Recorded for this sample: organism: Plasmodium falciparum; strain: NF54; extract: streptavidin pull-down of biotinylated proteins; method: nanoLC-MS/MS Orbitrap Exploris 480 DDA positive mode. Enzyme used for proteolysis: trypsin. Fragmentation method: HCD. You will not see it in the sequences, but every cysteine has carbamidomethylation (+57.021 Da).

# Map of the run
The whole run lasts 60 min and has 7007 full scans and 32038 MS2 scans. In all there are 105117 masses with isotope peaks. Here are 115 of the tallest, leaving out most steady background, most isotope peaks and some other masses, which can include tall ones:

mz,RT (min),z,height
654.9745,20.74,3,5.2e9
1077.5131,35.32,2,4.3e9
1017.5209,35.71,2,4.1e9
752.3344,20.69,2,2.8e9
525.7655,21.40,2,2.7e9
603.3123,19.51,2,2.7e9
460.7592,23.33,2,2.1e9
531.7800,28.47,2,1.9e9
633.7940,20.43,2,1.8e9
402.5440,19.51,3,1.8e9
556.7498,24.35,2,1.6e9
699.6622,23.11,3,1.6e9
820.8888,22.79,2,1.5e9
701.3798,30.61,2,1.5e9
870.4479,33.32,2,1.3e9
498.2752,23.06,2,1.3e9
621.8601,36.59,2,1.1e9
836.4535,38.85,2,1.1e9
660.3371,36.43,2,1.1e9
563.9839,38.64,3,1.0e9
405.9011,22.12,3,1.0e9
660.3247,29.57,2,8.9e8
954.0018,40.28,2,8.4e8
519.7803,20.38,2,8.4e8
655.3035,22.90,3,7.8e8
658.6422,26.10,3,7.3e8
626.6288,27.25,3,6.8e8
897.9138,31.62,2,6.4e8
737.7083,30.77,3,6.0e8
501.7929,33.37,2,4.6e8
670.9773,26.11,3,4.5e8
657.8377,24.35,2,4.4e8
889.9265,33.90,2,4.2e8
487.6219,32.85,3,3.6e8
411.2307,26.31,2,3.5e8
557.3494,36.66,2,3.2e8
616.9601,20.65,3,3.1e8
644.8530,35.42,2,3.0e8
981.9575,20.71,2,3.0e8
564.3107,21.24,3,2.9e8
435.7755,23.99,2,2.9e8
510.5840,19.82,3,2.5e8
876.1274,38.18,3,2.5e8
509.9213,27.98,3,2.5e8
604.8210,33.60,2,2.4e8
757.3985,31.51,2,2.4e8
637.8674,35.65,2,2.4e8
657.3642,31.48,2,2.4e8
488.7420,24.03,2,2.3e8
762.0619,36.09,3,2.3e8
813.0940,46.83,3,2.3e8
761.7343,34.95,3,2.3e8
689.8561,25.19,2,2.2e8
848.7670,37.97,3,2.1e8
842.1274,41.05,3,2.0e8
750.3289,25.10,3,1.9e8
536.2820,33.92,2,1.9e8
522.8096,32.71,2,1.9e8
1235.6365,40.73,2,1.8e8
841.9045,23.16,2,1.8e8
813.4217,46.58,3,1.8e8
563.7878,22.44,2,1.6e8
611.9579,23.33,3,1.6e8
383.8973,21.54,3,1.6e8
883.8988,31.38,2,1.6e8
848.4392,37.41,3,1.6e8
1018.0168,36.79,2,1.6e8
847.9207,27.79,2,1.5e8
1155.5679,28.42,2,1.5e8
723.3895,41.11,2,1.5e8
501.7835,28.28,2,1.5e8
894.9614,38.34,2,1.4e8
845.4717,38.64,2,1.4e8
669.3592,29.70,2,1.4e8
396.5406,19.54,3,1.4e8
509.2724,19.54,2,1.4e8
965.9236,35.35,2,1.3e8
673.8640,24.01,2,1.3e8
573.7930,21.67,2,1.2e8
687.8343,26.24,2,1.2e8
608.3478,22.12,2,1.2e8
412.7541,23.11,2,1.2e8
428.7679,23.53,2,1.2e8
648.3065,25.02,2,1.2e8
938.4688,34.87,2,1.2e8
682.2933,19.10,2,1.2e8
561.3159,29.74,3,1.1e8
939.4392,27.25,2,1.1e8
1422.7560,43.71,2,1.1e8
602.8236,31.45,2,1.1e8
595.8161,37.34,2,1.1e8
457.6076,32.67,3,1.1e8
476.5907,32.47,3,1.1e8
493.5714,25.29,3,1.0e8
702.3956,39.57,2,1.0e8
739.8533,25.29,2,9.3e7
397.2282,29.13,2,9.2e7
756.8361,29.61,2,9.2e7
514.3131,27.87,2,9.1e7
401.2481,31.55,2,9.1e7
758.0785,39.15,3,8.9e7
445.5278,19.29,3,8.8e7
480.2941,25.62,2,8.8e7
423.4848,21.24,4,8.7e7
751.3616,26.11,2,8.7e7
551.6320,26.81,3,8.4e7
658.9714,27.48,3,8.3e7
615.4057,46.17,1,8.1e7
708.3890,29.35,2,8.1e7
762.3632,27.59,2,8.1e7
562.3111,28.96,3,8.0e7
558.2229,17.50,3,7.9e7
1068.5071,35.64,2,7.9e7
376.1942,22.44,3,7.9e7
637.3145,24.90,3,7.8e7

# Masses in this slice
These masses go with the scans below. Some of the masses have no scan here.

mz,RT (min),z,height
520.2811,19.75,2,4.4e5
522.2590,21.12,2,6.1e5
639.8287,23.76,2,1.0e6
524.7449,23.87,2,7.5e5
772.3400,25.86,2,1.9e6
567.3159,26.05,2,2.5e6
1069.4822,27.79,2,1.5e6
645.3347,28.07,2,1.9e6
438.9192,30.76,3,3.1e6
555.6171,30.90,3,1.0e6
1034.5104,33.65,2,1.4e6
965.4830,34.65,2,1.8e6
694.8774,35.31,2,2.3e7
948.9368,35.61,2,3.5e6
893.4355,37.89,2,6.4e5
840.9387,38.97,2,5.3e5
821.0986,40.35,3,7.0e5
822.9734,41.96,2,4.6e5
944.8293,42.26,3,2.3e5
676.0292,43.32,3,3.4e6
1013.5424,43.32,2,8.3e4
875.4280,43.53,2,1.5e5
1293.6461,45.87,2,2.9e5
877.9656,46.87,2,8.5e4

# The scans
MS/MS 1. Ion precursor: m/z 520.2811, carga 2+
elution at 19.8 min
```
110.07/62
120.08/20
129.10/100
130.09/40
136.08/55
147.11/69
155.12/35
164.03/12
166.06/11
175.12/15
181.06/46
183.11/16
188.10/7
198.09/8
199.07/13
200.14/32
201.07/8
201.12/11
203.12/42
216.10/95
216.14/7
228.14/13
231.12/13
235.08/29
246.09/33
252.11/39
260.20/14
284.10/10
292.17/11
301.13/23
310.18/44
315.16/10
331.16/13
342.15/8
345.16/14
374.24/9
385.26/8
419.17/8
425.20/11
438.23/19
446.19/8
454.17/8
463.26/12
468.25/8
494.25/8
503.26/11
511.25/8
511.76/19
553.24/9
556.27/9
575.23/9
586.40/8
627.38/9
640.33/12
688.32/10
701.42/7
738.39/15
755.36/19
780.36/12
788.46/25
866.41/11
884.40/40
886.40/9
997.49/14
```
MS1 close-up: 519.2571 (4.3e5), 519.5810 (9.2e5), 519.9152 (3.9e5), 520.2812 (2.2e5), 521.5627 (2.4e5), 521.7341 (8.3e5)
Suggested sequence: NHSDVLNIK
Confidence: confident
Peak identities:
```
110.07/62 = imm(H)
120.08/20 = ?
129.10/100 = y1-H2O
130.09/40 = y1-NH3
136.08/55 = ?
147.11/69 = y1
155.12/35 = ?
164.03/12 = ?
166.06/11 = ?
175.12/15 = ?
181.06/46 = ?
183.11/16 = ?
188.10/7 = ?
198.09/8 = ?
199.07/13 = ?
200.14/32 = ?
201.07/8 = ?
201.12/11 = ?
203.12/42 = ?
216.10/95 = ?
216.14/7 = ?
228.14/13 = ?
231.12/13 = ?
235.08/29 = b2-NH3
246.09/33 = ?
252.11/39 = b2
260.20/14 = y2
284.10/10 = ?
292.17/11 = ?
301.13/23 = ?
310.18/44 = ?
315.16/10 = ?
331.16/13 = ?
342.15/8 = ?
345.16/14 = ?
374.24/9 = y3
385.26/8 = ?
419.17/8 = ?
425.20/11 = ?
438.23/19 = b8-H2O^2
446.19/8 = ?
454.17/8 = b4
463.26/12 = y8^2
468.25/8 = ?
494.25/8 = ?
503.26/11 = ?
511.25/8 = ?
511.76/19 = p-NH3^2
553.24/9 = b5
556.27/9 = ?
575.23/9 = ?
586.40/8 = y5
627.38/9 = ?
640.33/12 = ?
688.32/10 = ?
701.42/7 = y6
738.39/15 = ?
755.36/19 = ?
780.36/12 = b7
788.46/25 = y7
866.41/11 = ?
884.40/40 = ?
886.40/9 = ?
997.49/14 = ?
```
Probably co-isolated: SQVMNIEDSKDYK/3 at m/z 519.58, with b2 216.10, y2 310.18, b3 315.16, y3 425.20, y5 640.33, y6 755.36, y7 884.40, y8 997.49

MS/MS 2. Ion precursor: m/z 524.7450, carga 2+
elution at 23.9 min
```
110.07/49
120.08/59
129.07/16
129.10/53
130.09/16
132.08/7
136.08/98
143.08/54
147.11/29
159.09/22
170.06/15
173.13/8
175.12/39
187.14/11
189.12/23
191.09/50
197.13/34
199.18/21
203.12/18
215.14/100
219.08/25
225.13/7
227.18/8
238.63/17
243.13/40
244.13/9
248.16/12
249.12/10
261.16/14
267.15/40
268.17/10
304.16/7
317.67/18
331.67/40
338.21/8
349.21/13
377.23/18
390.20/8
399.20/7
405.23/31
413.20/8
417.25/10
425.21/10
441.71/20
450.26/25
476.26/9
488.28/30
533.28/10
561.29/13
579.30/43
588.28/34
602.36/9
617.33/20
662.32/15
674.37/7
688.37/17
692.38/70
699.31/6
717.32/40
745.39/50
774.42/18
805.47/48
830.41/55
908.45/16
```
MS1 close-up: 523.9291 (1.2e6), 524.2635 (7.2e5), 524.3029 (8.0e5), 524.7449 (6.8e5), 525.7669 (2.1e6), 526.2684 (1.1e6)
Suggested sequence: SMLEYYSR
Confidence: confident
Peak identities:
```
110.07/49 = ?
120.08/59 = ?
129.07/16 = ?
129.10/53 = ?
130.09/16 = ?
132.08/7 = ?
136.08/98 = imm(Y)
143.08/54 = ?
147.11/29 = ?
159.09/22 = ?
170.06/15 = ?
173.13/8 = ?
175.12/39 = y1
187.14/11 = ?
189.12/23 = ?
191.09/50 = a2
197.13/34 = ?
199.18/21 = ?
203.12/18 = ?
215.14/100 = ?
219.08/25 = b2
225.13/7 = ?
227.18/8 = ?
238.63/17 = ?
243.13/40 = ?
244.13/9 = ?
248.16/12 = ?
249.12/10 = ?
261.16/14 = ?
267.15/40 = ?
268.17/10 = ?
304.16/7 = ?
317.67/18 = ?
331.67/40 = ?
338.21/8 = ?
349.21/13 = ?
377.23/18 = ?
390.20/8 = ?
399.20/7 = ?
405.23/31 = ?
413.20/8 = ?
417.25/10 = ?
425.21/10 = y3
441.71/20 = ?
450.26/25 = ?
476.26/9 = ?
488.28/30 = ?
533.28/10 = ?
561.29/13 = ?
579.30/43 = ?
588.28/34 = y4
602.36/9 = ?
617.33/20 = ?
662.32/15 = ?
674.37/7 = ?
688.37/17 = ?
692.38/70 = ?
699.31/6 = y5-H2O
717.32/40 = y5
745.39/50 = ?
774.42/18 = ?
805.47/48 = ?
830.41/55 = y6
908.45/16 = ?
```

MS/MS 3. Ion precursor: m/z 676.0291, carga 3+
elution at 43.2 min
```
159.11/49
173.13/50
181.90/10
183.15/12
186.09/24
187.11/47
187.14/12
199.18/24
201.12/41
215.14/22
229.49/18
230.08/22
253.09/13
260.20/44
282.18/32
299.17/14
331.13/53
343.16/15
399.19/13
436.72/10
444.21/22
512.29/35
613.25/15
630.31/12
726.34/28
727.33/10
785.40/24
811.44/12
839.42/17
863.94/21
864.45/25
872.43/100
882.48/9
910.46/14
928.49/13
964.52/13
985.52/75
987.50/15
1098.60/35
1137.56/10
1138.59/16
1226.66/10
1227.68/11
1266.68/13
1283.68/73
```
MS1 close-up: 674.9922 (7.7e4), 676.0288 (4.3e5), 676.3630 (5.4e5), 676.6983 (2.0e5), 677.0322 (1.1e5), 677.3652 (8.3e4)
Suggested sequence: VSLTNDIGQLLSCIHDIK
Confidence: confident
Peak identities:
```
159.11/49 = a2
173.13/50 = int. SL-CO
181.90/10 = ?
183.15/12 = ?
186.09/24 = int. GQ
187.11/47 = b2
187.14/12 = int. LT-CO
199.18/24 = ?
201.12/41 = int. SL
215.14/22 = int. LT
229.49/18 = ?
230.08/22 = int. ND
253.09/13 = int. HD
260.20/44 = y2
282.18/32 = b3-H2O
299.17/14 = int. IGQ
331.13/53 = int. TND
343.16/15 = int. NDI
399.19/13 = ?
436.72/10 = y7^2
444.21/22 = int. LTND
512.29/35 = y4
613.25/15 = ?
630.31/12 = b6
726.34/28 = ?
727.33/10 = ?
785.40/24 = y6
811.44/12 = ?
839.42/17 = ?
863.94/21 = y15^2
864.45/25 = y15^2 iso1
872.43/100 = y7
882.48/9 = ?
910.46/14 = b9-H2O
928.49/13 = b9
964.52/13 = ?
985.52/75 = y8
987.50/15 = ?
1098.60/35 = y9
1137.56/10 = ?
1138.59/16 = ?
1226.66/10 = y10
1227.68/11 = ?
1266.68/13 = ?
1283.68/73 = y11
```

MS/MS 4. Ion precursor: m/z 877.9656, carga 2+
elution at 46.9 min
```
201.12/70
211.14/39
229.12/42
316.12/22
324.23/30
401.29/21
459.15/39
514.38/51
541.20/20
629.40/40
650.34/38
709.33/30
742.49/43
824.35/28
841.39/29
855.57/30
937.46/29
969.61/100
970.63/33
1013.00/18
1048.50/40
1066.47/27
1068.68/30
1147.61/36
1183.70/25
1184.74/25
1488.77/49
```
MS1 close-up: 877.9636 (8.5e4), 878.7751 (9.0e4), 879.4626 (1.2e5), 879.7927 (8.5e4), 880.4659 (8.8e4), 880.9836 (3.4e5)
Suggested sequence: LDNNDDVNIIDILLR
Confidence: fairly confident
Peak identities:
```
201.12/70 = a2
211.14/39 = ?
229.12/42 = b2
316.12/22 = ?
324.23/30 = ?
401.29/21 = y3
459.15/39 = int. DNND
514.38/51 = y4
541.20/20 = ?
629.40/40 = y5
650.34/38 = ?
709.33/30 = ?
742.49/43 = y6
824.35/28 = ?
841.39/29 = ?
855.57/30 = y7
937.46/29 = ?
969.61/100 = y8
970.63/33 = ?
1013.00/18 = ?
1048.50/40 = ?
1066.47/27 = ?
1068.68/30 = y9
1147.61/36 = ?
1183.70/25 = y10
1184.74/25 = ?
1488.77/49 = ?
```

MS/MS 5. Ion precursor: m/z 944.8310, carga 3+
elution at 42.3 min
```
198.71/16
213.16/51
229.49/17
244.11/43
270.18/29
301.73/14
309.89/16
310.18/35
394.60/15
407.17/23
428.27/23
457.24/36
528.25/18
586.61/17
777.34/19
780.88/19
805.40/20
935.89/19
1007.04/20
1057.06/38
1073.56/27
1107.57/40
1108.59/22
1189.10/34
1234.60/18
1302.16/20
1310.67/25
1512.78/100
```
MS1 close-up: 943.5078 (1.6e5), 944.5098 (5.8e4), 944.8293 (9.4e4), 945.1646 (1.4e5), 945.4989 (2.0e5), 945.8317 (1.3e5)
Suggested sequence: IVGWYTTGSNIKPNDIFINEIFYK
Confidence: fairly confident
Peak identities:
```
198.71/16 = ?
213.16/51 = b2
229.49/17 = ?
244.11/43 = int. GW
270.18/29 = b3
301.73/14 = ?
309.89/16 = ?
310.18/35 = y2
394.60/15 = ?
407.17/23 = int. GWY
428.27/23 = ?
457.24/36 = y3
528.25/18 = ?
586.61/17 = ?
777.34/19 = ?
780.88/19 = ?
805.40/20 = ?
935.89/19 = ?
1007.04/20 = ?
1057.06/38 = y18^2
1073.56/27 = y8
1107.57/40 = y19^2
1108.59/22 = ?
1189.10/34 = y20^2
1234.60/18 = ?
1302.16/20 = y22-NH3^2
1310.67/25 = y22^2
1512.78/100 = y12
```

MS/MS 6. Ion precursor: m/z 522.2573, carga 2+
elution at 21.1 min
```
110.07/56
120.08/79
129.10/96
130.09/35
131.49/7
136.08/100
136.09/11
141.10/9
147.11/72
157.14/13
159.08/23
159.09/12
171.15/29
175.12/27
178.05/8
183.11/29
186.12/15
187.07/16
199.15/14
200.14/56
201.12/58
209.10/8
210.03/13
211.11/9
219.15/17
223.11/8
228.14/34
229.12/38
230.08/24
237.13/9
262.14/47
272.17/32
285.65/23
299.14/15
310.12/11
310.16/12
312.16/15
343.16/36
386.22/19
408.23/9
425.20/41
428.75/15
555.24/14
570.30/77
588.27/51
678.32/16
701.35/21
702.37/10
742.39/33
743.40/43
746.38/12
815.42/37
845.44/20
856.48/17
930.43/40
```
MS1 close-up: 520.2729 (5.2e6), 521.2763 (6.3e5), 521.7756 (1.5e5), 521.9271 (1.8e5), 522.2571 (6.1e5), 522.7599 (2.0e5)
Suggested sequence: LDNIYYDK
Confidence: confident
Peak identities:
```
110.07/56 = ?
120.08/79 = ?
129.10/96 = y1-H2O
130.09/35 = y1-NH3
131.49/7 = ?
136.08/100 = imm(Y)
136.09/11 = ?
141.10/9 = ?
147.11/72 = y1
157.14/13 = ?
159.08/23 = ?
159.09/12 = ?
171.15/29 = ?
175.12/27 = ?
178.05/8 = ?
183.11/29 = ?
186.12/15 = ?
187.07/16 = ?
199.15/14 = ?
200.14/56 = ?
201.12/58 = a2
209.10/8 = ?
210.03/13 = ?
211.11/9 = b2-H2O
219.15/17 = ?
223.11/8 = ?
228.14/34 = ?
229.12/38 = b2
230.08/24 = ?
237.13/9 = ?
262.14/47 = y2
272.17/32 = ?
285.65/23 = ?
299.14/15 = ?
310.12/11 = ?
310.16/12 = ?
312.16/15 = ?
343.16/36 = b3
386.22/19 = ?
408.23/9 = ?
425.20/41 = y3
428.75/15 = ?
555.24/14 = ?
570.30/77 = ?
588.27/51 = y4
678.32/16 = ?
701.35/21 = y5
702.37/10 = ?
742.39/33 = ?
743.40/43 = ?
746.38/12 = ?
815.42/37 = ?
845.44/20 = ?
856.48/17 = ?
930.43/40 = y7
```

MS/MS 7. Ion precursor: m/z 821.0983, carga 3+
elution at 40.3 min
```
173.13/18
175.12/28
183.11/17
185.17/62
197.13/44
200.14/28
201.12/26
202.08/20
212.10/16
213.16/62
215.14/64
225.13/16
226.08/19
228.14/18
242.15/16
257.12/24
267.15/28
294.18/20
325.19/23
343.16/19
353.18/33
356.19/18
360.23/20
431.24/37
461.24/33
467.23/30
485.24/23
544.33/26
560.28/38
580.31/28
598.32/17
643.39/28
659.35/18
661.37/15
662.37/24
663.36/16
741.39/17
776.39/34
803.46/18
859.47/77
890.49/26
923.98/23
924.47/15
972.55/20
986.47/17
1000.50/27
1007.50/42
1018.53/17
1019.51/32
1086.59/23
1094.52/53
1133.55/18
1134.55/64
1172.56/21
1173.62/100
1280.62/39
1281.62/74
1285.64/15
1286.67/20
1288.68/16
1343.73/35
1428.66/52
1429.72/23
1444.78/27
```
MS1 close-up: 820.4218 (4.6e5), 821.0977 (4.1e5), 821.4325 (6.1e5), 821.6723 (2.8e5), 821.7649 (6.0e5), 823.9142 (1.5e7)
Suggested sequence: ELQNIQQYTGISNITDVLHFK
Confidence: confident
Peak identities:
```
173.13/18 = ?
175.12/28 = ?
183.11/17 = ?
185.17/62 = ?
197.13/44 = ?
200.14/28 = ?
201.12/26 = ?
202.08/20 = ?
212.10/16 = ?
213.16/62 = ?
215.14/64 = a2
225.13/16 = b2-H2O
226.08/19 = ?
228.14/18 = ?
242.15/16 = ?
257.12/24 = ?
267.15/28 = ?
294.18/20 = y2
325.19/23 = ?
343.16/19 = ?
353.18/33 = b3-H2O
356.19/18 = int. LQN
360.23/20 = ?
431.24/37 = y3
461.24/33 = ?
467.23/30 = b4-H2O
485.24/23 = b4
544.33/26 = y4
560.28/38 = ?
580.31/28 = b5-H2O
598.32/17 = b5
643.39/28 = y5
659.35/18 = ?
661.37/15 = ?
662.37/24 = ?
663.36/16 = y12-H2O^2
741.39/17 = y6-NH3
776.39/34 = ?
803.46/18 = ?
859.47/77 = y7
890.49/26 = ?
923.98/23 = y16-NH3^2
924.47/15 = ?
972.55/20 = y8
986.47/17 = ?
1000.50/27 = ?
1007.50/42 = ?
1018.53/17 = ?
1019.51/32 = ?
1086.59/23 = y9
1094.52/53 = ?
1133.55/18 = ?
1134.55/64 = ?
1172.56/21 = ?
1173.62/100 = y10
1280.62/39 = ?
1281.62/74 = ?
1285.64/15 = ?
1286.67/20 = ?
1288.68/16 = ?
1343.73/35 = y12
1428.66/52 = ?
1429.72/23 = ?
1444.78/27 = y13
```

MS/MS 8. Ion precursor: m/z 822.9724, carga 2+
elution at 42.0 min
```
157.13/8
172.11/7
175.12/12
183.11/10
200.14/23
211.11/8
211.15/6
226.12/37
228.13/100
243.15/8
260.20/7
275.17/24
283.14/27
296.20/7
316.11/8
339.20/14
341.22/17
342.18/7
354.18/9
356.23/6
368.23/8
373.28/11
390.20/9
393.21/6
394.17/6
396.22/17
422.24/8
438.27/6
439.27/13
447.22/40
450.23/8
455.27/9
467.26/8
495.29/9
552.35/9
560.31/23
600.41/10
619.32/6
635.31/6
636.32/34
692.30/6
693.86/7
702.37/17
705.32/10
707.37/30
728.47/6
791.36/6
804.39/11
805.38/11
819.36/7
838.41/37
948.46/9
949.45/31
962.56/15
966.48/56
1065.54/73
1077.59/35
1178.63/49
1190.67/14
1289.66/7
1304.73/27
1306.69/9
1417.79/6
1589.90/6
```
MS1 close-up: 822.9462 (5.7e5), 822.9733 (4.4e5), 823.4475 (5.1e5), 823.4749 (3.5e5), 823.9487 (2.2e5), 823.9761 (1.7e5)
Suggested sequence: ININIDSFQNILIK
Confidence: confident
Peak identities:
```
157.13/8 = ?
172.11/7 = ?
175.12/12 = ?
183.11/10 = ?
200.14/23 = a2
211.11/8 = b2-NH3
211.15/6 = ?
226.12/37 = ?
228.13/100 = b2
243.15/8 = ?
260.20/7 = y2
275.17/24 = ?
283.14/27 = ?
296.20/7 = ?
316.11/8 = ?
339.20/14 = ?
341.22/17 = b3
342.18/7 = int. NIN
354.18/9 = ?
356.23/6 = ?
368.23/8 = ?
373.28/11 = y3
390.20/9 = ?
393.21/6 = ?
394.17/6 = ?
396.22/17 = ?
422.24/8 = ?
438.27/6 = y7^2
439.27/13 = ?
447.22/40 = ?
450.23/8 = ?
455.27/9 = b4
467.26/8 = ?
495.29/9 = ?
552.35/9 = ?
560.31/23 = ?
600.41/10 = y5
619.32/6 = ?
635.31/6 = ?
636.32/34 = ?
692.30/6 = ?
693.86/7 = ?
702.37/17 = ?
705.32/10 = ?
707.37/30 = ?
728.47/6 = y6
791.36/6 = ?
804.39/11 = ?
805.38/11 = ?
819.36/7 = ?
838.41/37 = ?
948.46/9 = ?
949.45/31 = ?
962.56/15 = y8
966.48/56 = ?
1065.54/73 = ?
1077.59/35 = y9
1178.63/49 = ?
1190.67/14 = y10
1289.66/7 = ?
1304.73/27 = y11
1306.69/9 = ?
1417.79/6 = y12
1589.90/6 = ?
```

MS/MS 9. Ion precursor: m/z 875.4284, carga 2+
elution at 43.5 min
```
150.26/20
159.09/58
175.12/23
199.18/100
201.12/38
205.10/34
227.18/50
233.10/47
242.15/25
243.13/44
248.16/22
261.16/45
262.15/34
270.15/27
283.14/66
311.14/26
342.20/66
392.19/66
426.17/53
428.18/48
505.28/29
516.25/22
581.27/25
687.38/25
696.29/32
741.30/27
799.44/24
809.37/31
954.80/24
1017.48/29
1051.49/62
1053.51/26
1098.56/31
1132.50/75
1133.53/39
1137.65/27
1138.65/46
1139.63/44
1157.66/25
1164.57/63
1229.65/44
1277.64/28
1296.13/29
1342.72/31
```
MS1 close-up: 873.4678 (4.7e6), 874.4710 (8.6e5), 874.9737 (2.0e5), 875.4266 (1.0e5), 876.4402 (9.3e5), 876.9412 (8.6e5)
Suggested sequence: LLDYIDSFYDIMNK
Confidence: confident
Peak identities:
```
150.26/20 = ?
159.09/58 = ?
175.12/23 = ?
199.18/100 = a2
201.12/38 = ?
205.10/34 = ?
227.18/50 = b2
233.10/47 = ?
242.15/25 = ?
243.13/44 = ?
248.16/22 = ?
261.16/45 = y2
262.15/34 = ?
270.15/27 = ?
283.14/66 = ?
311.14/26 = ?
342.20/66 = b3
392.19/66 = ?
426.17/53 = int. FYD
428.18/48 = ?
505.28/29 = y4
516.25/22 = ?
581.27/25 = ?
687.38/25 = ?
696.29/32 = ?
741.30/27 = ?
799.44/24 = ?
809.37/31 = ?
954.80/24 = ?
1017.48/29 = y8
1051.49/62 = ?
1053.51/26 = ?
1098.56/31 = ?
1132.50/75 = y9
1133.53/39 = ?
1137.65/27 = ?
1138.65/46 = ?
1139.63/44 = ?
1157.66/25 = ?
1164.57/63 = ?
1229.65/44 = ?
1277.64/28 = ?
1296.13/29 = ?
1342.72/31 = ?
```

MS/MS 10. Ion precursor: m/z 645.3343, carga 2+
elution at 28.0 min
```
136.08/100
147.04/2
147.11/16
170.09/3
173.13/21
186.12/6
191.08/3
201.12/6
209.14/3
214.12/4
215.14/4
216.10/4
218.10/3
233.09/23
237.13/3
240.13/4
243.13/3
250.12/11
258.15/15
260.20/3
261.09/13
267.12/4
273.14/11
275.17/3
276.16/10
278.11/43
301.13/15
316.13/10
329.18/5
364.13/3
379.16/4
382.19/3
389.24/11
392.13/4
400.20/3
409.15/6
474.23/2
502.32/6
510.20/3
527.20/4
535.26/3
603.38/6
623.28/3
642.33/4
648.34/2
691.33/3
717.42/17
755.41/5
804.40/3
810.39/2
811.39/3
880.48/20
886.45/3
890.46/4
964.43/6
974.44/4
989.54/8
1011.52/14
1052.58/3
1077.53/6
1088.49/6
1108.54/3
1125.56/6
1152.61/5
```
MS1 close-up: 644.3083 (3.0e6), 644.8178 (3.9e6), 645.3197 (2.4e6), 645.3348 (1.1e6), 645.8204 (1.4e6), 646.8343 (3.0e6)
Suggested sequence: HYVLEIMEQK
Confidence: confident
Peak identities:
```
136.08/100 = imm(Y)
147.04/2 = ?
147.11/16 = y1
170.09/3 = ?
173.13/21 = ?
186.12/6 = ?
191.08/3 = ?
201.12/6 = ?
209.14/3 = ?
214.12/4 = ?
215.14/4 = ?
216.10/4 = ?
218.10/3 = ?
233.09/23 = ?
237.13/3 = ?
240.13/4 = ?
243.13/3 = ?
250.12/11 = ?
258.15/15 = y2-NH3
260.20/3 = ?
261.09/13 = ?
267.12/4 = ?
273.14/11 = a2
275.17/3 = y2
276.16/10 = ?
278.11/43 = ?
301.13/15 = b2
316.13/10 = ?
329.18/5 = ?
364.13/3 = ?
379.16/4 = ?
382.19/3 = b3-H2O
389.24/11 = ?
392.13/4 = ?
400.20/3 = b3
409.15/6 = ?
474.23/2 = ?
502.32/6 = ?
510.20/3 = ?
527.20/4 = ?
535.26/3 = y4
603.38/6 = ?
623.28/3 = ?
642.33/4 = b5
648.34/2 = y5
691.33/3 = ?
717.42/17 = ?
755.41/5 = b6
804.40/3 = ?
810.39/2 = ?
811.39/3 = ?
880.48/20 = ?
886.45/3 = b7
890.46/4 = y7
964.43/6 = ?
974.44/4 = ?
989.54/8 = y8
1011.52/14 = ?
1052.58/3 = ?
1077.53/6 = ?
1088.49/6 = ?
1108.54/3 = ?
1125.56/6 = b9-H2O
1152.61/5 = y9
```

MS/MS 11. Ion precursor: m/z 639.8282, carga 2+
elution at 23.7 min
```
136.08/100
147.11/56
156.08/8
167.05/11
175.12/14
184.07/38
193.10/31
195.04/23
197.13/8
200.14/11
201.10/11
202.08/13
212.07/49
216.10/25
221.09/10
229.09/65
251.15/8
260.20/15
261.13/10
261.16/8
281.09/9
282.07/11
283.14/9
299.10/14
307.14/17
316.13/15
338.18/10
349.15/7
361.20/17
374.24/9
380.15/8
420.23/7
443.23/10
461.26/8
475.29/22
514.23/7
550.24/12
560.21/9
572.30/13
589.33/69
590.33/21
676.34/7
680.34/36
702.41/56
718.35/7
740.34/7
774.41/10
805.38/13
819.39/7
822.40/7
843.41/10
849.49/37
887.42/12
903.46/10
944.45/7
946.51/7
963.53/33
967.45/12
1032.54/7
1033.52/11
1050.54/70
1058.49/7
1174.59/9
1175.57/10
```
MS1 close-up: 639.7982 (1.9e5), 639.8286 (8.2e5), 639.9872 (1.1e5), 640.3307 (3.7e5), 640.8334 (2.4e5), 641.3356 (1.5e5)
Suggested sequence: NNSNFINTNIK
Confidence: confident
Peak identities:
```
136.08/100 = ?
147.11/56 = y1
156.08/8 = ?
167.05/11 = ?
175.12/14 = ?
184.07/38 = int. NS-H2O
193.10/31 = ?
195.04/23 = ?
197.13/8 = ?
200.14/11 = ?
201.10/11 = a2
202.08/13 = int. NS
212.07/49 = b2-NH3
216.10/25 = int. NT
221.09/10 = ?
229.09/65 = b2
251.15/8 = ?
260.20/15 = y2
261.13/10 = ?
261.16/8 = int. FI
281.09/9 = ?
282.07/11 = ?
283.14/9 = ?
299.10/14 = b3-NH3
307.14/17 = ?
316.13/15 = b3
338.18/10 = ?
349.15/7 = int. SNF
361.20/17 = ?
374.24/9 = y3
380.15/8 = ?
420.23/7 = ?
443.23/10 = int. INTN
461.26/8 = ?
475.29/22 = y4
514.23/7 = ?
550.24/12 = ?
560.21/9 = b5-NH3
572.30/13 = y5-NH3
589.33/69 = y5
590.33/21 = ?
676.34/7 = ?
680.34/36 = ?
702.41/56 = y6
718.35/7 = ?
740.34/7 = ?
774.41/10 = ?
805.38/13 = ?
819.39/7 = ?
822.40/7 = ?
843.41/10 = ?
849.49/37 = y7
887.42/12 = ?
903.46/10 = ?
944.45/7 = ?
946.51/7 = y8-NH3
963.53/33 = y8
967.45/12 = ?
1032.54/7 = y9-H2O
1033.52/11 = y9-NH3
1050.54/70 = ?
1058.49/7 = ?
1174.59/9 = ?
1175.57/10 = ?
```

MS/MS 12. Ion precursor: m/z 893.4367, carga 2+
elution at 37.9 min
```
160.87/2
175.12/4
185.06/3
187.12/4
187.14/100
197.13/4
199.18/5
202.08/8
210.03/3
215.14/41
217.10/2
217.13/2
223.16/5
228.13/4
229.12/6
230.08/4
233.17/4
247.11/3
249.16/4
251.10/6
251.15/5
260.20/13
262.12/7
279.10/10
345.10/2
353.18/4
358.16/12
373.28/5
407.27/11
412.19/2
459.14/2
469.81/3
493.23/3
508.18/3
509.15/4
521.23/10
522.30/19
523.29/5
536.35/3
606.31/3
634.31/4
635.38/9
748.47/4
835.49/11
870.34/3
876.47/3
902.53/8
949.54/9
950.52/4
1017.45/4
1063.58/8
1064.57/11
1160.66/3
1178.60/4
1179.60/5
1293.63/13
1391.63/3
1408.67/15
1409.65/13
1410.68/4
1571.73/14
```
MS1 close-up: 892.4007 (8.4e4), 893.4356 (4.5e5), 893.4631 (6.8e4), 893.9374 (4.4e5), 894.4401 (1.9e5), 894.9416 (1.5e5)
Suggested sequence: not identified

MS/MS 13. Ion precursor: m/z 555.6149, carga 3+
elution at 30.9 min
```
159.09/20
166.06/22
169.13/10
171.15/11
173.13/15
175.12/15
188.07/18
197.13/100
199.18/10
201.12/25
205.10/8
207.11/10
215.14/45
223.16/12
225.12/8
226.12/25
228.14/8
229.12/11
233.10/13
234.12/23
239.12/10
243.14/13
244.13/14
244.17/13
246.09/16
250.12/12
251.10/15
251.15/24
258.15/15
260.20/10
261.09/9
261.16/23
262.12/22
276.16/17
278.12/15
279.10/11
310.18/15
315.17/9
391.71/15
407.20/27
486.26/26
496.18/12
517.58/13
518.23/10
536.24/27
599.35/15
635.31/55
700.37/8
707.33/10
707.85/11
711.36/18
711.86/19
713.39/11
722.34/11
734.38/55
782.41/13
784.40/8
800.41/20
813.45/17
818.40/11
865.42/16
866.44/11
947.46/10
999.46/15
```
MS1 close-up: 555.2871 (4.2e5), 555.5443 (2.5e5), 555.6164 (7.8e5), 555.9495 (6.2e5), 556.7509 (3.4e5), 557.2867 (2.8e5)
Suggested sequence: DKEIINSMVVEMEK
Confidence: confident
Peak identities:
```
159.09/20 = ?
166.06/22 = ?
169.13/10 = ?
171.15/11 = ?
173.13/15 = ?
175.12/15 = ?
188.07/18 = ?
197.13/100 = ?
199.18/10 = ?
201.12/25 = ?
205.10/8 = ?
207.11/10 = ?
215.14/45 = ?
223.16/12 = ?
225.12/8 = ?
226.12/25 = b2-H2O
228.14/8 = ?
229.12/11 = ?
233.10/13 = ?
234.12/23 = ?
239.12/10 = ?
243.14/13 = ?
244.13/14 = b2
244.17/13 = ?
246.09/16 = ?
250.12/12 = ?
251.10/15 = ?
251.15/24 = ?
258.15/15 = y2-H2O
260.20/10 = ?
261.09/9 = ?
261.16/23 = ?
262.12/22 = ?
276.16/17 = y2
278.12/15 = ?
279.10/11 = ?
310.18/15 = ?
315.17/9 = int. INS
391.71/15 = b7-H2O^2
407.20/27 = y3
486.26/26 = b4
496.18/12 = ?
517.58/13 = ?
518.23/10 = y4-H2O
536.24/27 = y4
599.35/15 = b5
635.31/55 = y5
700.37/8 = ?
707.33/10 = ?
707.85/11 = ?
711.36/18 = y12^2
711.86/19 = y12^2 iso1
713.39/11 = b6
722.34/11 = ?
734.38/55 = y6
782.41/13 = b7-H2O
784.40/8 = ?
800.41/20 = b7
813.45/17 = ?
818.40/11 = ?
865.42/16 = y7
866.44/11 = ?
947.46/10 = ?
999.46/15 = ?
```

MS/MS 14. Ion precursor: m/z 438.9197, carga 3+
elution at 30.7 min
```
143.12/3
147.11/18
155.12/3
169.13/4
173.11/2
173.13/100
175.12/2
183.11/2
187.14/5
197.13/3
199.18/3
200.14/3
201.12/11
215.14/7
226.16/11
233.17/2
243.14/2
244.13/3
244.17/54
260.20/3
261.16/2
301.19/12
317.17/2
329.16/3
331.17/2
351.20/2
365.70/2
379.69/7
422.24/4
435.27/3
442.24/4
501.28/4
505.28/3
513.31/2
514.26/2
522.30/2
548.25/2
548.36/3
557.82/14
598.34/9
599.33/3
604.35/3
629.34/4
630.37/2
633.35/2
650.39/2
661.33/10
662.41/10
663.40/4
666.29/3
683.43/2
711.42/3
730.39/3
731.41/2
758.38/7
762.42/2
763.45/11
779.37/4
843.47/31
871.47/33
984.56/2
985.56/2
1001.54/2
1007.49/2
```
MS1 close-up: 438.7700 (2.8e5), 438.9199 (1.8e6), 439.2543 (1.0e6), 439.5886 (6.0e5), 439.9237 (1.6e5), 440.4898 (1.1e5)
Suggested sequence: SILEDRFPIPK
Confidence: fairly confident
Peak identities:
```
143.12/3 = ?
147.11/18 = y1
155.12/3 = ?
169.13/4 = ?
173.11/2 = ?
173.13/100 = a2
175.12/2 = ?
183.11/2 = b2-H2O
187.14/5 = ?
197.13/3 = ?
199.18/3 = ?
200.14/3 = ?
201.12/11 = b2
215.14/7 = int. LE-CO
226.16/11 = y2-H2O
233.17/2 = ?
243.14/2 = int. LE
244.13/3 = ?
244.17/54 = y2
260.20/3 = ?
261.16/2 = ?
301.19/12 = y5^2
317.17/2 = ?
329.16/3 = ?
331.17/2 = ?
351.20/2 = ?
365.70/2 = ?
379.69/7 = ?
422.24/4 = ?
435.27/3 = ?
442.24/4 = ?
501.28/4 = y8^2
505.28/3 = ?
513.31/2 = ?
514.26/2 = ?
522.30/2 = ?
548.25/2 = ?
548.36/3 = ?
557.82/14 = y9^2
598.34/9 = ?
599.33/3 = ?
604.35/3 = ?
629.34/4 = ?
630.37/2 = ?
633.35/2 = ?
650.39/2 = ?
661.33/10 = ?
662.41/10 = ?
663.40/4 = ?
666.29/3 = ?
683.43/2 = ?
711.42/3 = ?
730.39/3 = ?
731.41/2 = ?
758.38/7 = ?
762.42/2 = ?
763.45/11 = ?
779.37/4 = ?
843.47/31 = ?
871.47/33 = ?
984.56/2 = ?
985.56/2 = ?
1001.54/2 = y8
1007.49/2 = ?
```

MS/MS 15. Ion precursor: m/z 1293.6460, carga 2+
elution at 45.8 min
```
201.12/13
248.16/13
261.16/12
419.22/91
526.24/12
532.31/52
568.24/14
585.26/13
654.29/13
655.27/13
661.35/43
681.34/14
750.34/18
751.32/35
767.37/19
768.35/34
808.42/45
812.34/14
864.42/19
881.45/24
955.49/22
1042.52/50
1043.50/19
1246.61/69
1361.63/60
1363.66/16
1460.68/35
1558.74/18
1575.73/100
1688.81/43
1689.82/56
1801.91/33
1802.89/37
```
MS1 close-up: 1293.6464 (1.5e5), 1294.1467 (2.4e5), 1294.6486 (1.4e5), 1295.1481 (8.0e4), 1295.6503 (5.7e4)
Suggested sequence: ISLGNGNELIDVDGFSFFEIGNTK
Confidence: confident
Peak identities:
```
201.12/13 = b2
248.16/13 = y2
261.16/12 = ?
419.22/91 = y4
526.24/12 = ?
532.31/52 = y5
568.24/14 = ?
585.26/13 = ?
654.29/13 = ?
655.27/13 = ?
661.35/43 = y6
681.34/14 = ?
750.34/18 = ?
751.32/35 = ?
767.37/19 = b8-H2O
768.35/34 = b8-NH3
808.42/45 = y7
812.34/14 = ?
864.42/19 = ?
881.45/24 = b9-NH3
955.49/22 = y8
1042.52/50 = y9
1043.50/19 = ?
1246.61/69 = y11
1361.63/60 = y12
1363.66/16 = ?
1460.68/35 = y13
1558.74/18 = ?
1575.73/100 = y14
1688.81/43 = y15
1689.82/56 = y15 iso1
1801.91/33 = y16
1802.89/37 = ?
```

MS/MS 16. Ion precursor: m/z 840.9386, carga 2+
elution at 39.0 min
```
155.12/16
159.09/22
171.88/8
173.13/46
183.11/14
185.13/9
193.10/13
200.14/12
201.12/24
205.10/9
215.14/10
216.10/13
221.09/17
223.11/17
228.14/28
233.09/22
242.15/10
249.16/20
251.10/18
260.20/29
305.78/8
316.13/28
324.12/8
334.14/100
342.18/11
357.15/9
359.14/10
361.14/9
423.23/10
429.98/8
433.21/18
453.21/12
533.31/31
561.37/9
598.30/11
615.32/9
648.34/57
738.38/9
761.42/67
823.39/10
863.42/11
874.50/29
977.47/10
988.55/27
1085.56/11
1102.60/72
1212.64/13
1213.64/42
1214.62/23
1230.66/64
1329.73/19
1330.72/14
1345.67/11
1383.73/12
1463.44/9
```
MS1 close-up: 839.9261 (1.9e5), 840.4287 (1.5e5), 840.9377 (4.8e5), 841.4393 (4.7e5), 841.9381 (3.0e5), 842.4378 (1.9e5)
Suggested sequence: YSTVQNNILDCILK
Confidence: confident
Peak identities:
```
155.12/16 = ?
159.09/22 = ?
171.88/8 = ?
173.13/46 = int. TV-CO
183.11/14 = int. TV-H2O
185.13/9 = ?
193.10/13 = ?
200.14/12 = int. VQ-CO
201.12/24 = int. TV
205.10/9 = ?
215.14/10 = ?
216.10/13 = ?
221.09/17 = ?
223.11/17 = a2
228.14/28 = int. VQ
233.09/22 = b2-H2O
242.15/10 = ?
249.16/20 = ?
251.10/18 = b2
260.20/29 = y2
305.78/8 = ?
316.13/28 = ?
324.12/8 = ?
334.14/100 = b3-H2O
342.18/11 = int. VQN
357.15/9 = int. QNN
359.14/10 = ?
361.14/9 = ?
423.23/10 = ?
429.98/8 = ?
433.21/18 = b4-H2O
453.21/12 = ?
533.31/31 = y4
561.37/9 = ?
598.30/11 = ?
615.32/9 = ?
648.34/57 = y5
738.38/9 = ?
761.42/67 = y6
823.39/10 = ?
863.42/11 = ?
874.50/29 = y7
977.47/10 = ?
988.55/27 = y8
1085.56/11 = y9-NH3
1102.60/72 = y9
1212.64/13 = y10-H2O
1213.64/42 = y10-NH3
1214.62/23 = ?
1230.66/64 = y10
1329.73/19 = y11
1330.72/14 = ?
1345.67/11 = ?
1383.73/12 = ?
1463.44/9 = ?
```

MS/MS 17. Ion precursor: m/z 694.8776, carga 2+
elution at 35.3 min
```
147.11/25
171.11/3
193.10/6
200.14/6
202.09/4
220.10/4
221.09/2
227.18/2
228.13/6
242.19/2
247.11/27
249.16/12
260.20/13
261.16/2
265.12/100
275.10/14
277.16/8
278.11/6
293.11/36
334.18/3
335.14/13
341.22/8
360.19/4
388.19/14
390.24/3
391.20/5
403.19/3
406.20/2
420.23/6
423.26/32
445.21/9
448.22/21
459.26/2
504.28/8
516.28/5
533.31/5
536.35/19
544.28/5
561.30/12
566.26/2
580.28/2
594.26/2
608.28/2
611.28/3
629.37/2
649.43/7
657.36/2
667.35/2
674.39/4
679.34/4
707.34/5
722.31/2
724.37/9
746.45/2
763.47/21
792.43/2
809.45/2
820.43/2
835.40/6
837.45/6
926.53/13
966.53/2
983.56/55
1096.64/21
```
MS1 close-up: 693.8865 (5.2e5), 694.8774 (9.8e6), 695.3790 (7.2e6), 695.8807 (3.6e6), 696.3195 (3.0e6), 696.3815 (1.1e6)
Suggested sequence: EYLGYNIIYIK
Confidence: confident
Peak identities:
```
147.11/25 = y1
171.11/3 = int. LG
193.10/6 = int. GY-CO
200.14/6 = int. NI-CO
202.09/4 = ?
220.10/4 = ?
221.09/2 = int. GY
227.18/2 = int. II
228.13/6 = int. NI
242.19/2 = y2-H2O
247.11/27 = ?
249.16/12 = int. YL-CO
260.20/13 = y2
261.16/2 = ?
265.12/100 = a2
275.10/14 = b2-H2O
277.16/8 = int. YL
278.11/6 = int. YN
293.11/36 = b2
334.18/3 = int. YLG
335.14/13 = int. GYN
341.22/8 = int. NII
360.19/4 = ?
388.19/14 = b3-H2O
390.24/3 = int. IIY
391.20/5 = int. YNI
403.19/3 = ?
406.20/2 = b3
420.23/6 = ?
423.26/32 = y3
445.21/9 = b4-H2O
448.22/21 = int. LGYN
459.26/2 = ?
504.28/8 = int. YNII
516.28/5 = ?
533.31/5 = ?
536.35/19 = y4
544.28/5 = ?
561.30/12 = ?
566.26/2 = ?
580.28/2 = ?
594.26/2 = ?
608.28/2 = b5-H2O
611.28/3 = ?
629.37/2 = ?
649.43/7 = y5
657.36/2 = ?
667.35/2 = ?
674.39/4 = ?
679.34/4 = ?
707.34/5 = ?
722.31/2 = b6-H2O
724.37/9 = ?
746.45/2 = y6-NH3
763.47/21 = y6
792.43/2 = ?
809.45/2 = ?
820.43/2 = ?
835.40/6 = b7-H2O
837.45/6 = ?
926.53/13 = y7
966.53/2 = y8-NH3
983.56/55 = y8
1096.64/21 = y9
```

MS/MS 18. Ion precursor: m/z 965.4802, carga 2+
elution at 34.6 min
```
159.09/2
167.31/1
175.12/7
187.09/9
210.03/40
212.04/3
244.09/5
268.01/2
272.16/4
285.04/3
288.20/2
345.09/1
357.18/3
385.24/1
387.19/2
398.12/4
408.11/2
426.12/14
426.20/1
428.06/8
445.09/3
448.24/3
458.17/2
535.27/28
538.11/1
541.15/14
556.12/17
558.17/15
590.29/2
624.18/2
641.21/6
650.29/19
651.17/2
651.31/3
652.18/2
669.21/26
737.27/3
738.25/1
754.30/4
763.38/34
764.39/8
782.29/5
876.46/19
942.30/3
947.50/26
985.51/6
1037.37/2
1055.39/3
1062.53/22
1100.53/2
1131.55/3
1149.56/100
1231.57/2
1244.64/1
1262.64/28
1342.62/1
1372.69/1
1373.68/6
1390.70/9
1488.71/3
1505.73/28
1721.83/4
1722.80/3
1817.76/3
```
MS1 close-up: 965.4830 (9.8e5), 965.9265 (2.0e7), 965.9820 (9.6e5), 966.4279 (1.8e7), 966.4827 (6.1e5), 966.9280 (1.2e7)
Suggested sequence: TGILWQMDPANINNNTK
Confidence: fairly confident
Peak identities:
```
159.09/2 = imm(W)
167.31/1 = ?
175.12/7 = ?
187.09/9 = ?
210.03/40 = ?
212.04/3 = ?
244.09/5 = ?
268.01/2 = ?
272.16/4 = b3
285.04/3 = ?
288.20/2 = ?
345.09/1 = ?
357.18/3 = ?
385.24/1 = b4
387.19/2 = ?
398.12/4 = ?
408.11/2 = ?
426.12/14 = ?
426.20/1 = ?
428.06/8 = ?
445.09/3 = ?
448.24/3 = ?
458.17/2 = ?
535.27/28 = ?
538.11/1 = ?
541.15/14 = ?
556.12/17 = ?
558.17/15 = ?
590.29/2 = y5
624.18/2 = ?
641.21/6 = ?
650.29/19 = ?
651.17/2 = ?
651.31/3 = ?
652.18/2 = ?
669.21/26 = ?
737.27/3 = ?
738.25/1 = ?
754.30/4 = ?
763.38/34 = ?
764.39/8 = ?
782.29/5 = ?
876.46/19 = ?
942.30/3 = ?
947.50/26 = ?
985.51/6 = y9
1037.37/2 = ?
1055.39/3 = ?
1062.53/22 = ?
1100.53/2 = y10
1131.55/3 = ?
1149.56/100 = ?
1231.57/2 = y11
1244.64/1 = ?
1262.64/28 = ?
1342.62/1 = y12-NH3
1372.69/1 = ?
1373.68/6 = ?
1390.70/9 = ?
1488.71/3 = ?
1505.73/28 = ?
1721.83/4 = ?
1722.80/3 = ?
1817.76/3 = ?
```

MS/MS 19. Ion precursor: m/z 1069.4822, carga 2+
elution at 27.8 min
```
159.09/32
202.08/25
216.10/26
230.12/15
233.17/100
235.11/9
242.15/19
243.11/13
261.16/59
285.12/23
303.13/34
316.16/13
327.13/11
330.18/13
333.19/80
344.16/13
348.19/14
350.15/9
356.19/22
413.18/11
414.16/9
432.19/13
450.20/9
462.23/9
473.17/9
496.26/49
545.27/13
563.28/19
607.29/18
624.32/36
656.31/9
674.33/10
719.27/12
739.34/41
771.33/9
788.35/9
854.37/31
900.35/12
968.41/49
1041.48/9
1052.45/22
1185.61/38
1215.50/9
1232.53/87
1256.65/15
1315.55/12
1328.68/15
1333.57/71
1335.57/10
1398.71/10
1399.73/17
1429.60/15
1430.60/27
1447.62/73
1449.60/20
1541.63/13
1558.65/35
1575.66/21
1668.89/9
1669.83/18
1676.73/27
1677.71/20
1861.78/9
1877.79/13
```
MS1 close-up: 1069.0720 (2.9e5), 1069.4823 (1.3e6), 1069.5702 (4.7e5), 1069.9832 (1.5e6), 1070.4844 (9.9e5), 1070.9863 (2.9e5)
Suggested sequence: LFSNTQNTYTNDDQYWK
Confidence: confident
Peak identities:
```
159.09/32 = imm(W)
202.08/25 = int. SN
216.10/26 = int. NT
230.12/15 = int. TQ
233.17/100 = a2
235.11/9 = int. FS
242.15/19 = ?
243.11/13 = int. QN
261.16/59 = b2
285.12/23 = int. SNT-H2O
303.13/34 = int. SNT
316.16/13 = y2-NH3
327.13/11 = ?
330.18/13 = b3-H2O
333.19/80 = y2
344.16/13 = int. NTQ
348.19/14 = b3
350.15/9 = int. YW
356.19/22 = ?
413.18/11 = ?
414.16/9 = ?
432.19/13 = ?
450.20/9 = int. FSNT
462.23/9 = b4
473.17/9 = int. NDDQ
496.26/49 = y3
545.27/13 = b5-H2O
563.28/19 = b5
607.29/18 = y4-NH3
624.32/36 = y4
656.31/9 = ?
674.33/10 = ?
719.27/12 = ?
739.34/41 = y5
771.33/9 = ?
788.35/9 = y12^2
854.37/31 = y6
900.35/12 = ?
968.41/49 = y7
1041.48/9 = ?
1052.45/22 = b9-NH3
1185.61/38 = ?
1215.50/9 = y9-NH3
1232.53/87 = y9
1256.65/15 = ?
1315.55/12 = y10-H2O
1328.68/15 = ?
1333.57/71 = y10
1335.57/10 = ?
1398.71/10 = ?
1399.73/17 = ?
1429.60/15 = y11-H2O
1430.60/27 = y11-NH3
1447.62/73 = y11
1449.60/20 = ?
1541.63/13 = ?
1558.65/35 = y12-NH3
1575.66/21 = y12
1668.89/9 = ?
1669.83/18 = ?
1676.73/27 = y13
1677.71/20 = ?
1861.78/9 = ?
1877.79/13 = y15
```

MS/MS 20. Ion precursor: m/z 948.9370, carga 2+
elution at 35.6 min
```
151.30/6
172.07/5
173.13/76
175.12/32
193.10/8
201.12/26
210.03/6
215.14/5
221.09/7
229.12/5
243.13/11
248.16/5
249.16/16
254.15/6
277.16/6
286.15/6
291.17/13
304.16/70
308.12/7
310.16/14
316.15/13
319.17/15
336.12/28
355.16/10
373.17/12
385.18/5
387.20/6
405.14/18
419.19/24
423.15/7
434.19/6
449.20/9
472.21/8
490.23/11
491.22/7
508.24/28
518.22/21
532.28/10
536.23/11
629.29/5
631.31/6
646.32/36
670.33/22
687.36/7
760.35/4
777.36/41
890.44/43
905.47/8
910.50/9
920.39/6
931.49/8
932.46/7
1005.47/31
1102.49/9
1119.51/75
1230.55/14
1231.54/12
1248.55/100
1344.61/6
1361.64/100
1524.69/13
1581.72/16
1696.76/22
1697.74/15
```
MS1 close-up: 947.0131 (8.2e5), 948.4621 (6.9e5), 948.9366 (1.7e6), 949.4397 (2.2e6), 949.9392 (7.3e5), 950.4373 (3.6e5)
Suggested sequence: SIDGYLENDLMNIDER
Confidence: confident
Peak identities:
```
151.30/6 = ?
172.07/5 = ?
173.13/76 = a2
175.12/32 = y1
193.10/8 = int. GY-CO
201.12/26 = b2
210.03/6 = ?
215.14/5 = int. LE-CO
221.09/7 = int. GY
229.12/5 = int. ID
243.13/11 = int. LE
248.16/5 = ?
249.16/16 = int. YL-CO
254.15/6 = ?
277.16/6 = int. YL
286.15/6 = ?
291.17/13 = ?
304.16/70 = y2
308.12/7 = ?
310.16/14 = ?
316.15/13 = b3
319.17/15 = ?
336.12/28 = int. DGY
355.16/10 = b4-H2O
373.17/12 = b4
385.18/5 = ?
387.20/6 = ?
405.14/18 = ?
419.19/24 = y3
423.15/7 = ?
434.19/6 = ?
449.20/9 = int. IDGY
472.21/8 = ?
490.23/11 = ?
491.22/7 = ?
508.24/28 = a5
518.22/21 = b5-H2O
532.28/10 = y4
536.23/11 = b5
629.29/5 = y5-NH3
631.31/6 = b6-H2O
646.32/36 = y5
670.33/22 = ?
687.36/7 = ?
760.35/4 = b7-H2O
777.36/41 = y6
890.44/43 = y7
905.47/8 = ?
910.50/9 = ?
920.39/6 = ?
931.49/8 = ?
932.46/7 = ?
1005.47/31 = y8
1102.49/9 = ?
1119.51/75 = y9
1230.55/14 = y10-H2O
1231.54/12 = y10-NH3
1248.55/100 = y10
1344.61/6 = y11-NH3
1361.64/100 = y11
1524.69/13 = y12
1581.72/16 = y13
1696.76/22 = y14
1697.74/15 = ?
```

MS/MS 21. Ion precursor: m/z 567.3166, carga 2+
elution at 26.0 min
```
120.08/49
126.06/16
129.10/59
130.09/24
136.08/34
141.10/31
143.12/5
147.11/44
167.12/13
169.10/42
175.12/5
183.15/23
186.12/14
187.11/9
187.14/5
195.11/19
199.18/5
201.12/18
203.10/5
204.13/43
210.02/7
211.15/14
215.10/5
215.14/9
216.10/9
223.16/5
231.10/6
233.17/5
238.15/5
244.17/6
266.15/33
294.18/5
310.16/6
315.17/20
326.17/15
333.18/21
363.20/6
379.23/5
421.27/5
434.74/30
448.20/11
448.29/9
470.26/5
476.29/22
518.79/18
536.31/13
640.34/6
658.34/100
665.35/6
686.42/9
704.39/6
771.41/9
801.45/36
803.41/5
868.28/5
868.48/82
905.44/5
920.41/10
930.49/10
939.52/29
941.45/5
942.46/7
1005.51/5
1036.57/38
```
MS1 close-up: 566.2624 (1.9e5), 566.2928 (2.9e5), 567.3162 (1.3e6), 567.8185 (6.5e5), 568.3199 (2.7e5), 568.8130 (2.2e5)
Suggested sequence: PPAPLPLDEGK
Confidence: confident
Peak identities:
```
120.08/49 = ?
126.06/16 = ?
129.10/59 = y1-H2O
130.09/24 = y1-NH3
136.08/34 = ?
141.10/31 = int. PA-CO
143.12/5 = ?
147.11/44 = y1
167.12/13 = a2
169.10/42 = int. PA
175.12/5 = ?
183.15/23 = int. PL-CO
186.12/14 = y2-H2O
187.11/9 = y2-NH3
187.14/5 = ?
195.11/19 = b2
199.18/5 = ?
201.12/18 = ?
203.10/5 = ?
204.13/43 = y2
210.02/7 = ?
211.15/14 = int. PL
215.10/5 = ?
215.14/9 = ?
216.10/9 = ?
223.16/5 = ?
231.10/6 = ?
233.17/5 = ?
238.15/5 = a3
244.17/6 = ?
266.15/33 = b3
294.18/5 = ?
310.16/6 = ?
315.17/20 = y3-H2O
326.17/15 = int. PLD
333.18/21 = y3
363.20/6 = b4
379.23/5 = int. PAPL
421.27/5 = ?
434.74/30 = y8^2
448.20/11 = y4
448.29/9 = a5
470.26/5 = y9^2
476.29/22 = b5
518.79/18 = y10^2
536.31/13 = int. PLPLD
640.34/6 = y6-H2O
658.34/100 = y6
665.35/6 = int. PLPLDE
686.42/9 = b7
704.39/6 = ?
771.41/9 = ?
801.45/36 = b8
803.41/5 = ?
868.28/5 = ?
868.48/82 = y8
905.44/5 = ?
920.41/10 = ?
930.49/10 = b9
939.52/29 = y9
941.45/5 = ?
942.46/7 = ?
1005.51/5 = ?
1036.57/38 = y10
```

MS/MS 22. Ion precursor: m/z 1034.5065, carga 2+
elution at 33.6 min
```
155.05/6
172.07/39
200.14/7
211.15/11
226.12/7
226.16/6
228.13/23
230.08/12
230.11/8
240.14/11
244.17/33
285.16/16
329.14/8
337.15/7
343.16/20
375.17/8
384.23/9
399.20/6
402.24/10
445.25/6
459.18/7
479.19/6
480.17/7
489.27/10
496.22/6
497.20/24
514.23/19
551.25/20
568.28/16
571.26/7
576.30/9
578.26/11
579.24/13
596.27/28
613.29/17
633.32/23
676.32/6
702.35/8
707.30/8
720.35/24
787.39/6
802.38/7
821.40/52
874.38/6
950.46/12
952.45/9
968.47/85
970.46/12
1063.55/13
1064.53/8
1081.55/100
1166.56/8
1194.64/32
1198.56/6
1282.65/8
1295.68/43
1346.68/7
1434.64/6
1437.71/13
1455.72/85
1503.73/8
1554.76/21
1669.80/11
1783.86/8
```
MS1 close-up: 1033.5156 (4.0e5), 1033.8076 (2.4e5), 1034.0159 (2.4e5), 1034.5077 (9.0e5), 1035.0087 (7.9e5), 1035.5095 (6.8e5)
Suggested sequence: GNLNDVCTIIFTSGSSGTPK
Confidence: confident
Peak identities:
```
155.05/6 = b2-NH3
172.07/39 = b2
200.14/7 = int. NL-CO
211.15/11 = ?
226.12/7 = ?
226.16/6 = y2-H2O
228.13/23 = int. NL
230.08/12 = int. ND
230.11/8 = ?
240.14/11 = ?
244.17/33 = y2
285.16/16 = b3
329.14/8 = int. NDV
337.15/7 = ?
343.16/20 = int. LND
375.17/8 = int. CTI
384.23/9 = y4-H2O
399.20/6 = b4
402.24/10 = y4
445.25/6 = ?
459.18/7 = ?
479.19/6 = ?
480.17/7 = ?
489.27/10 = y5
496.22/6 = b5-H2O
497.20/24 = b5-NH3
514.23/19 = b5
551.25/20 = ?
568.28/16 = ?
571.26/7 = ?
576.30/9 = y6
578.26/11 = ?
579.24/13 = ?
596.27/28 = b6-NH3
613.29/17 = b6
633.32/23 = y7
676.32/6 = ?
702.35/8 = y8-H2O
707.30/8 = ?
720.35/24 = y8
787.39/6 = ?
802.38/7 = ?
821.40/52 = y9
874.38/6 = ?
950.46/12 = y10-H2O
952.45/9 = ?
968.47/85 = y10
970.46/12 = ?
1063.55/13 = y11-H2O
1064.53/8 = y11-NH3
1081.55/100 = y11
1166.56/8 = ?
1194.64/32 = y12
1198.56/6 = ?
1282.65/8 = ?
1295.68/43 = y13
1346.68/7 = ?
1434.64/6 = ?
1437.71/13 = y14-H2O
1455.72/85 = y14
1503.73/8 = ?
1554.76/21 = ?
1669.80/11 = y16
1783.86/8 = y17
```

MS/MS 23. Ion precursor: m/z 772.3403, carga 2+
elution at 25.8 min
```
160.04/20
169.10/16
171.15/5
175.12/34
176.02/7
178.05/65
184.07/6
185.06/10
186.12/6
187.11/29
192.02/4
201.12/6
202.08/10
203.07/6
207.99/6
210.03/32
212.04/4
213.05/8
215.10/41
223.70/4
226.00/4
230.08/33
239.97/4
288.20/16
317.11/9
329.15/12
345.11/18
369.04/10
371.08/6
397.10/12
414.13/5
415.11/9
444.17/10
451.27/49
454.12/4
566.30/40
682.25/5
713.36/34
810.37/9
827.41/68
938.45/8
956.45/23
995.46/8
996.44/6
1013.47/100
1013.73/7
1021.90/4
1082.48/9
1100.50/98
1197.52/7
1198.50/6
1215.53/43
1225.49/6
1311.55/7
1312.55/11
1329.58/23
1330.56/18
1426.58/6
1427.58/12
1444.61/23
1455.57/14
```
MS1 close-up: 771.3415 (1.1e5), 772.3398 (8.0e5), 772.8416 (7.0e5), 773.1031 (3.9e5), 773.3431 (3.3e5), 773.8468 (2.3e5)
Suggested sequence: VDNDSGENFDYLR
Confidence: confident
Peak identities:
```
160.04/20 = ?
169.10/16 = ?
171.15/5 = ?
175.12/34 = y1
176.02/7 = ?
178.05/65 = ?
184.07/6 = ?
185.06/10 = int. DS-H2O
186.12/6 = ?
187.11/29 = a2
192.02/4 = ?
201.12/6 = ?
202.08/10 = int. DN-CO
203.07/6 = int. DS
207.99/6 = ?
210.03/32 = ?
212.04/4 = ?
213.05/8 = ?
215.10/41 = b2
223.70/4 = ?
226.00/4 = ?
230.08/33 = int. DN
239.97/4 = ?
288.20/16 = y2
317.11/9 = int. NDS
329.15/12 = b3
345.11/18 = int. DND
369.04/10 = ?
371.08/6 = ?
397.10/12 = ?
414.13/5 = ?
415.11/9 = ?
444.17/10 = b4
451.27/49 = y3
454.12/4 = ?
566.30/40 = y4
682.25/5 = ?
713.36/34 = y5
810.37/9 = y6-NH3
827.41/68 = y6
938.45/8 = y7-H2O
956.45/23 = y7
995.46/8 = y8-H2O
996.44/6 = y8-NH3
1013.47/100 = y8
1013.73/7 = ?
1021.90/4 = ?
1082.48/9 = y9-H2O
1100.50/98 = y9
1197.52/7 = y10-H2O
1198.50/6 = y10-NH3
1215.53/43 = y10
1225.49/6 = ?
1311.55/7 = y11-H2O
1312.55/11 = y11-NH3
1329.58/23 = y11
1330.56/18 = ?
1426.58/6 = y12-H2O
1427.58/12 = y12-NH3
1444.61/23 = y12
1455.57/14 = ?
```

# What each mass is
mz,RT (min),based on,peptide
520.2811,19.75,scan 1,NHSDVLNIK
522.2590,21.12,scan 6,LDNIYYDK
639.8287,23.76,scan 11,NNSNFINTNIK
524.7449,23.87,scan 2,SMLEYYSR
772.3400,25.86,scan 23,VDNDSGENFDYLR
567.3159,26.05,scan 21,PPAPLPLDEGK
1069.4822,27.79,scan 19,LFSNTQNTYTNDDQYWK
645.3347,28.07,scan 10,HYVLEIMEQK
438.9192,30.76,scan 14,SILEDRFPIPK
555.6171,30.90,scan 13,DKEIINSMVVEMEK
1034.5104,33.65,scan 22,GNLNDVCTIIFTSGSSGTPK
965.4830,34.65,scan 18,TGILWQMDPANINNNTK
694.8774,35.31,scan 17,EYLGYNIIYIK
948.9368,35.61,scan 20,SIDGYLENDLMNIDER
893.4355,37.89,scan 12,no label
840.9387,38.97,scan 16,YSTVQNNILDCILK
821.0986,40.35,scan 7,ELQNIQQYTGISNITDVLHFK
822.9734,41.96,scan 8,ININIDSFQNILIK
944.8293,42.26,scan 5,IVGWYTTGSNIKPNDIFINEIFYK
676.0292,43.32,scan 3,VSLTNDIGQLLSCIHDIK
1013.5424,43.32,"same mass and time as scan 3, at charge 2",VSLTNDIGQLLSCIHDIK
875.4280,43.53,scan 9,LLDYIDSFYDIMNK
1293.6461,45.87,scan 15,ISLGNGNELIDVDGFSFFEIGNTK
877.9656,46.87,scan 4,LDNNDDVNIIDILLR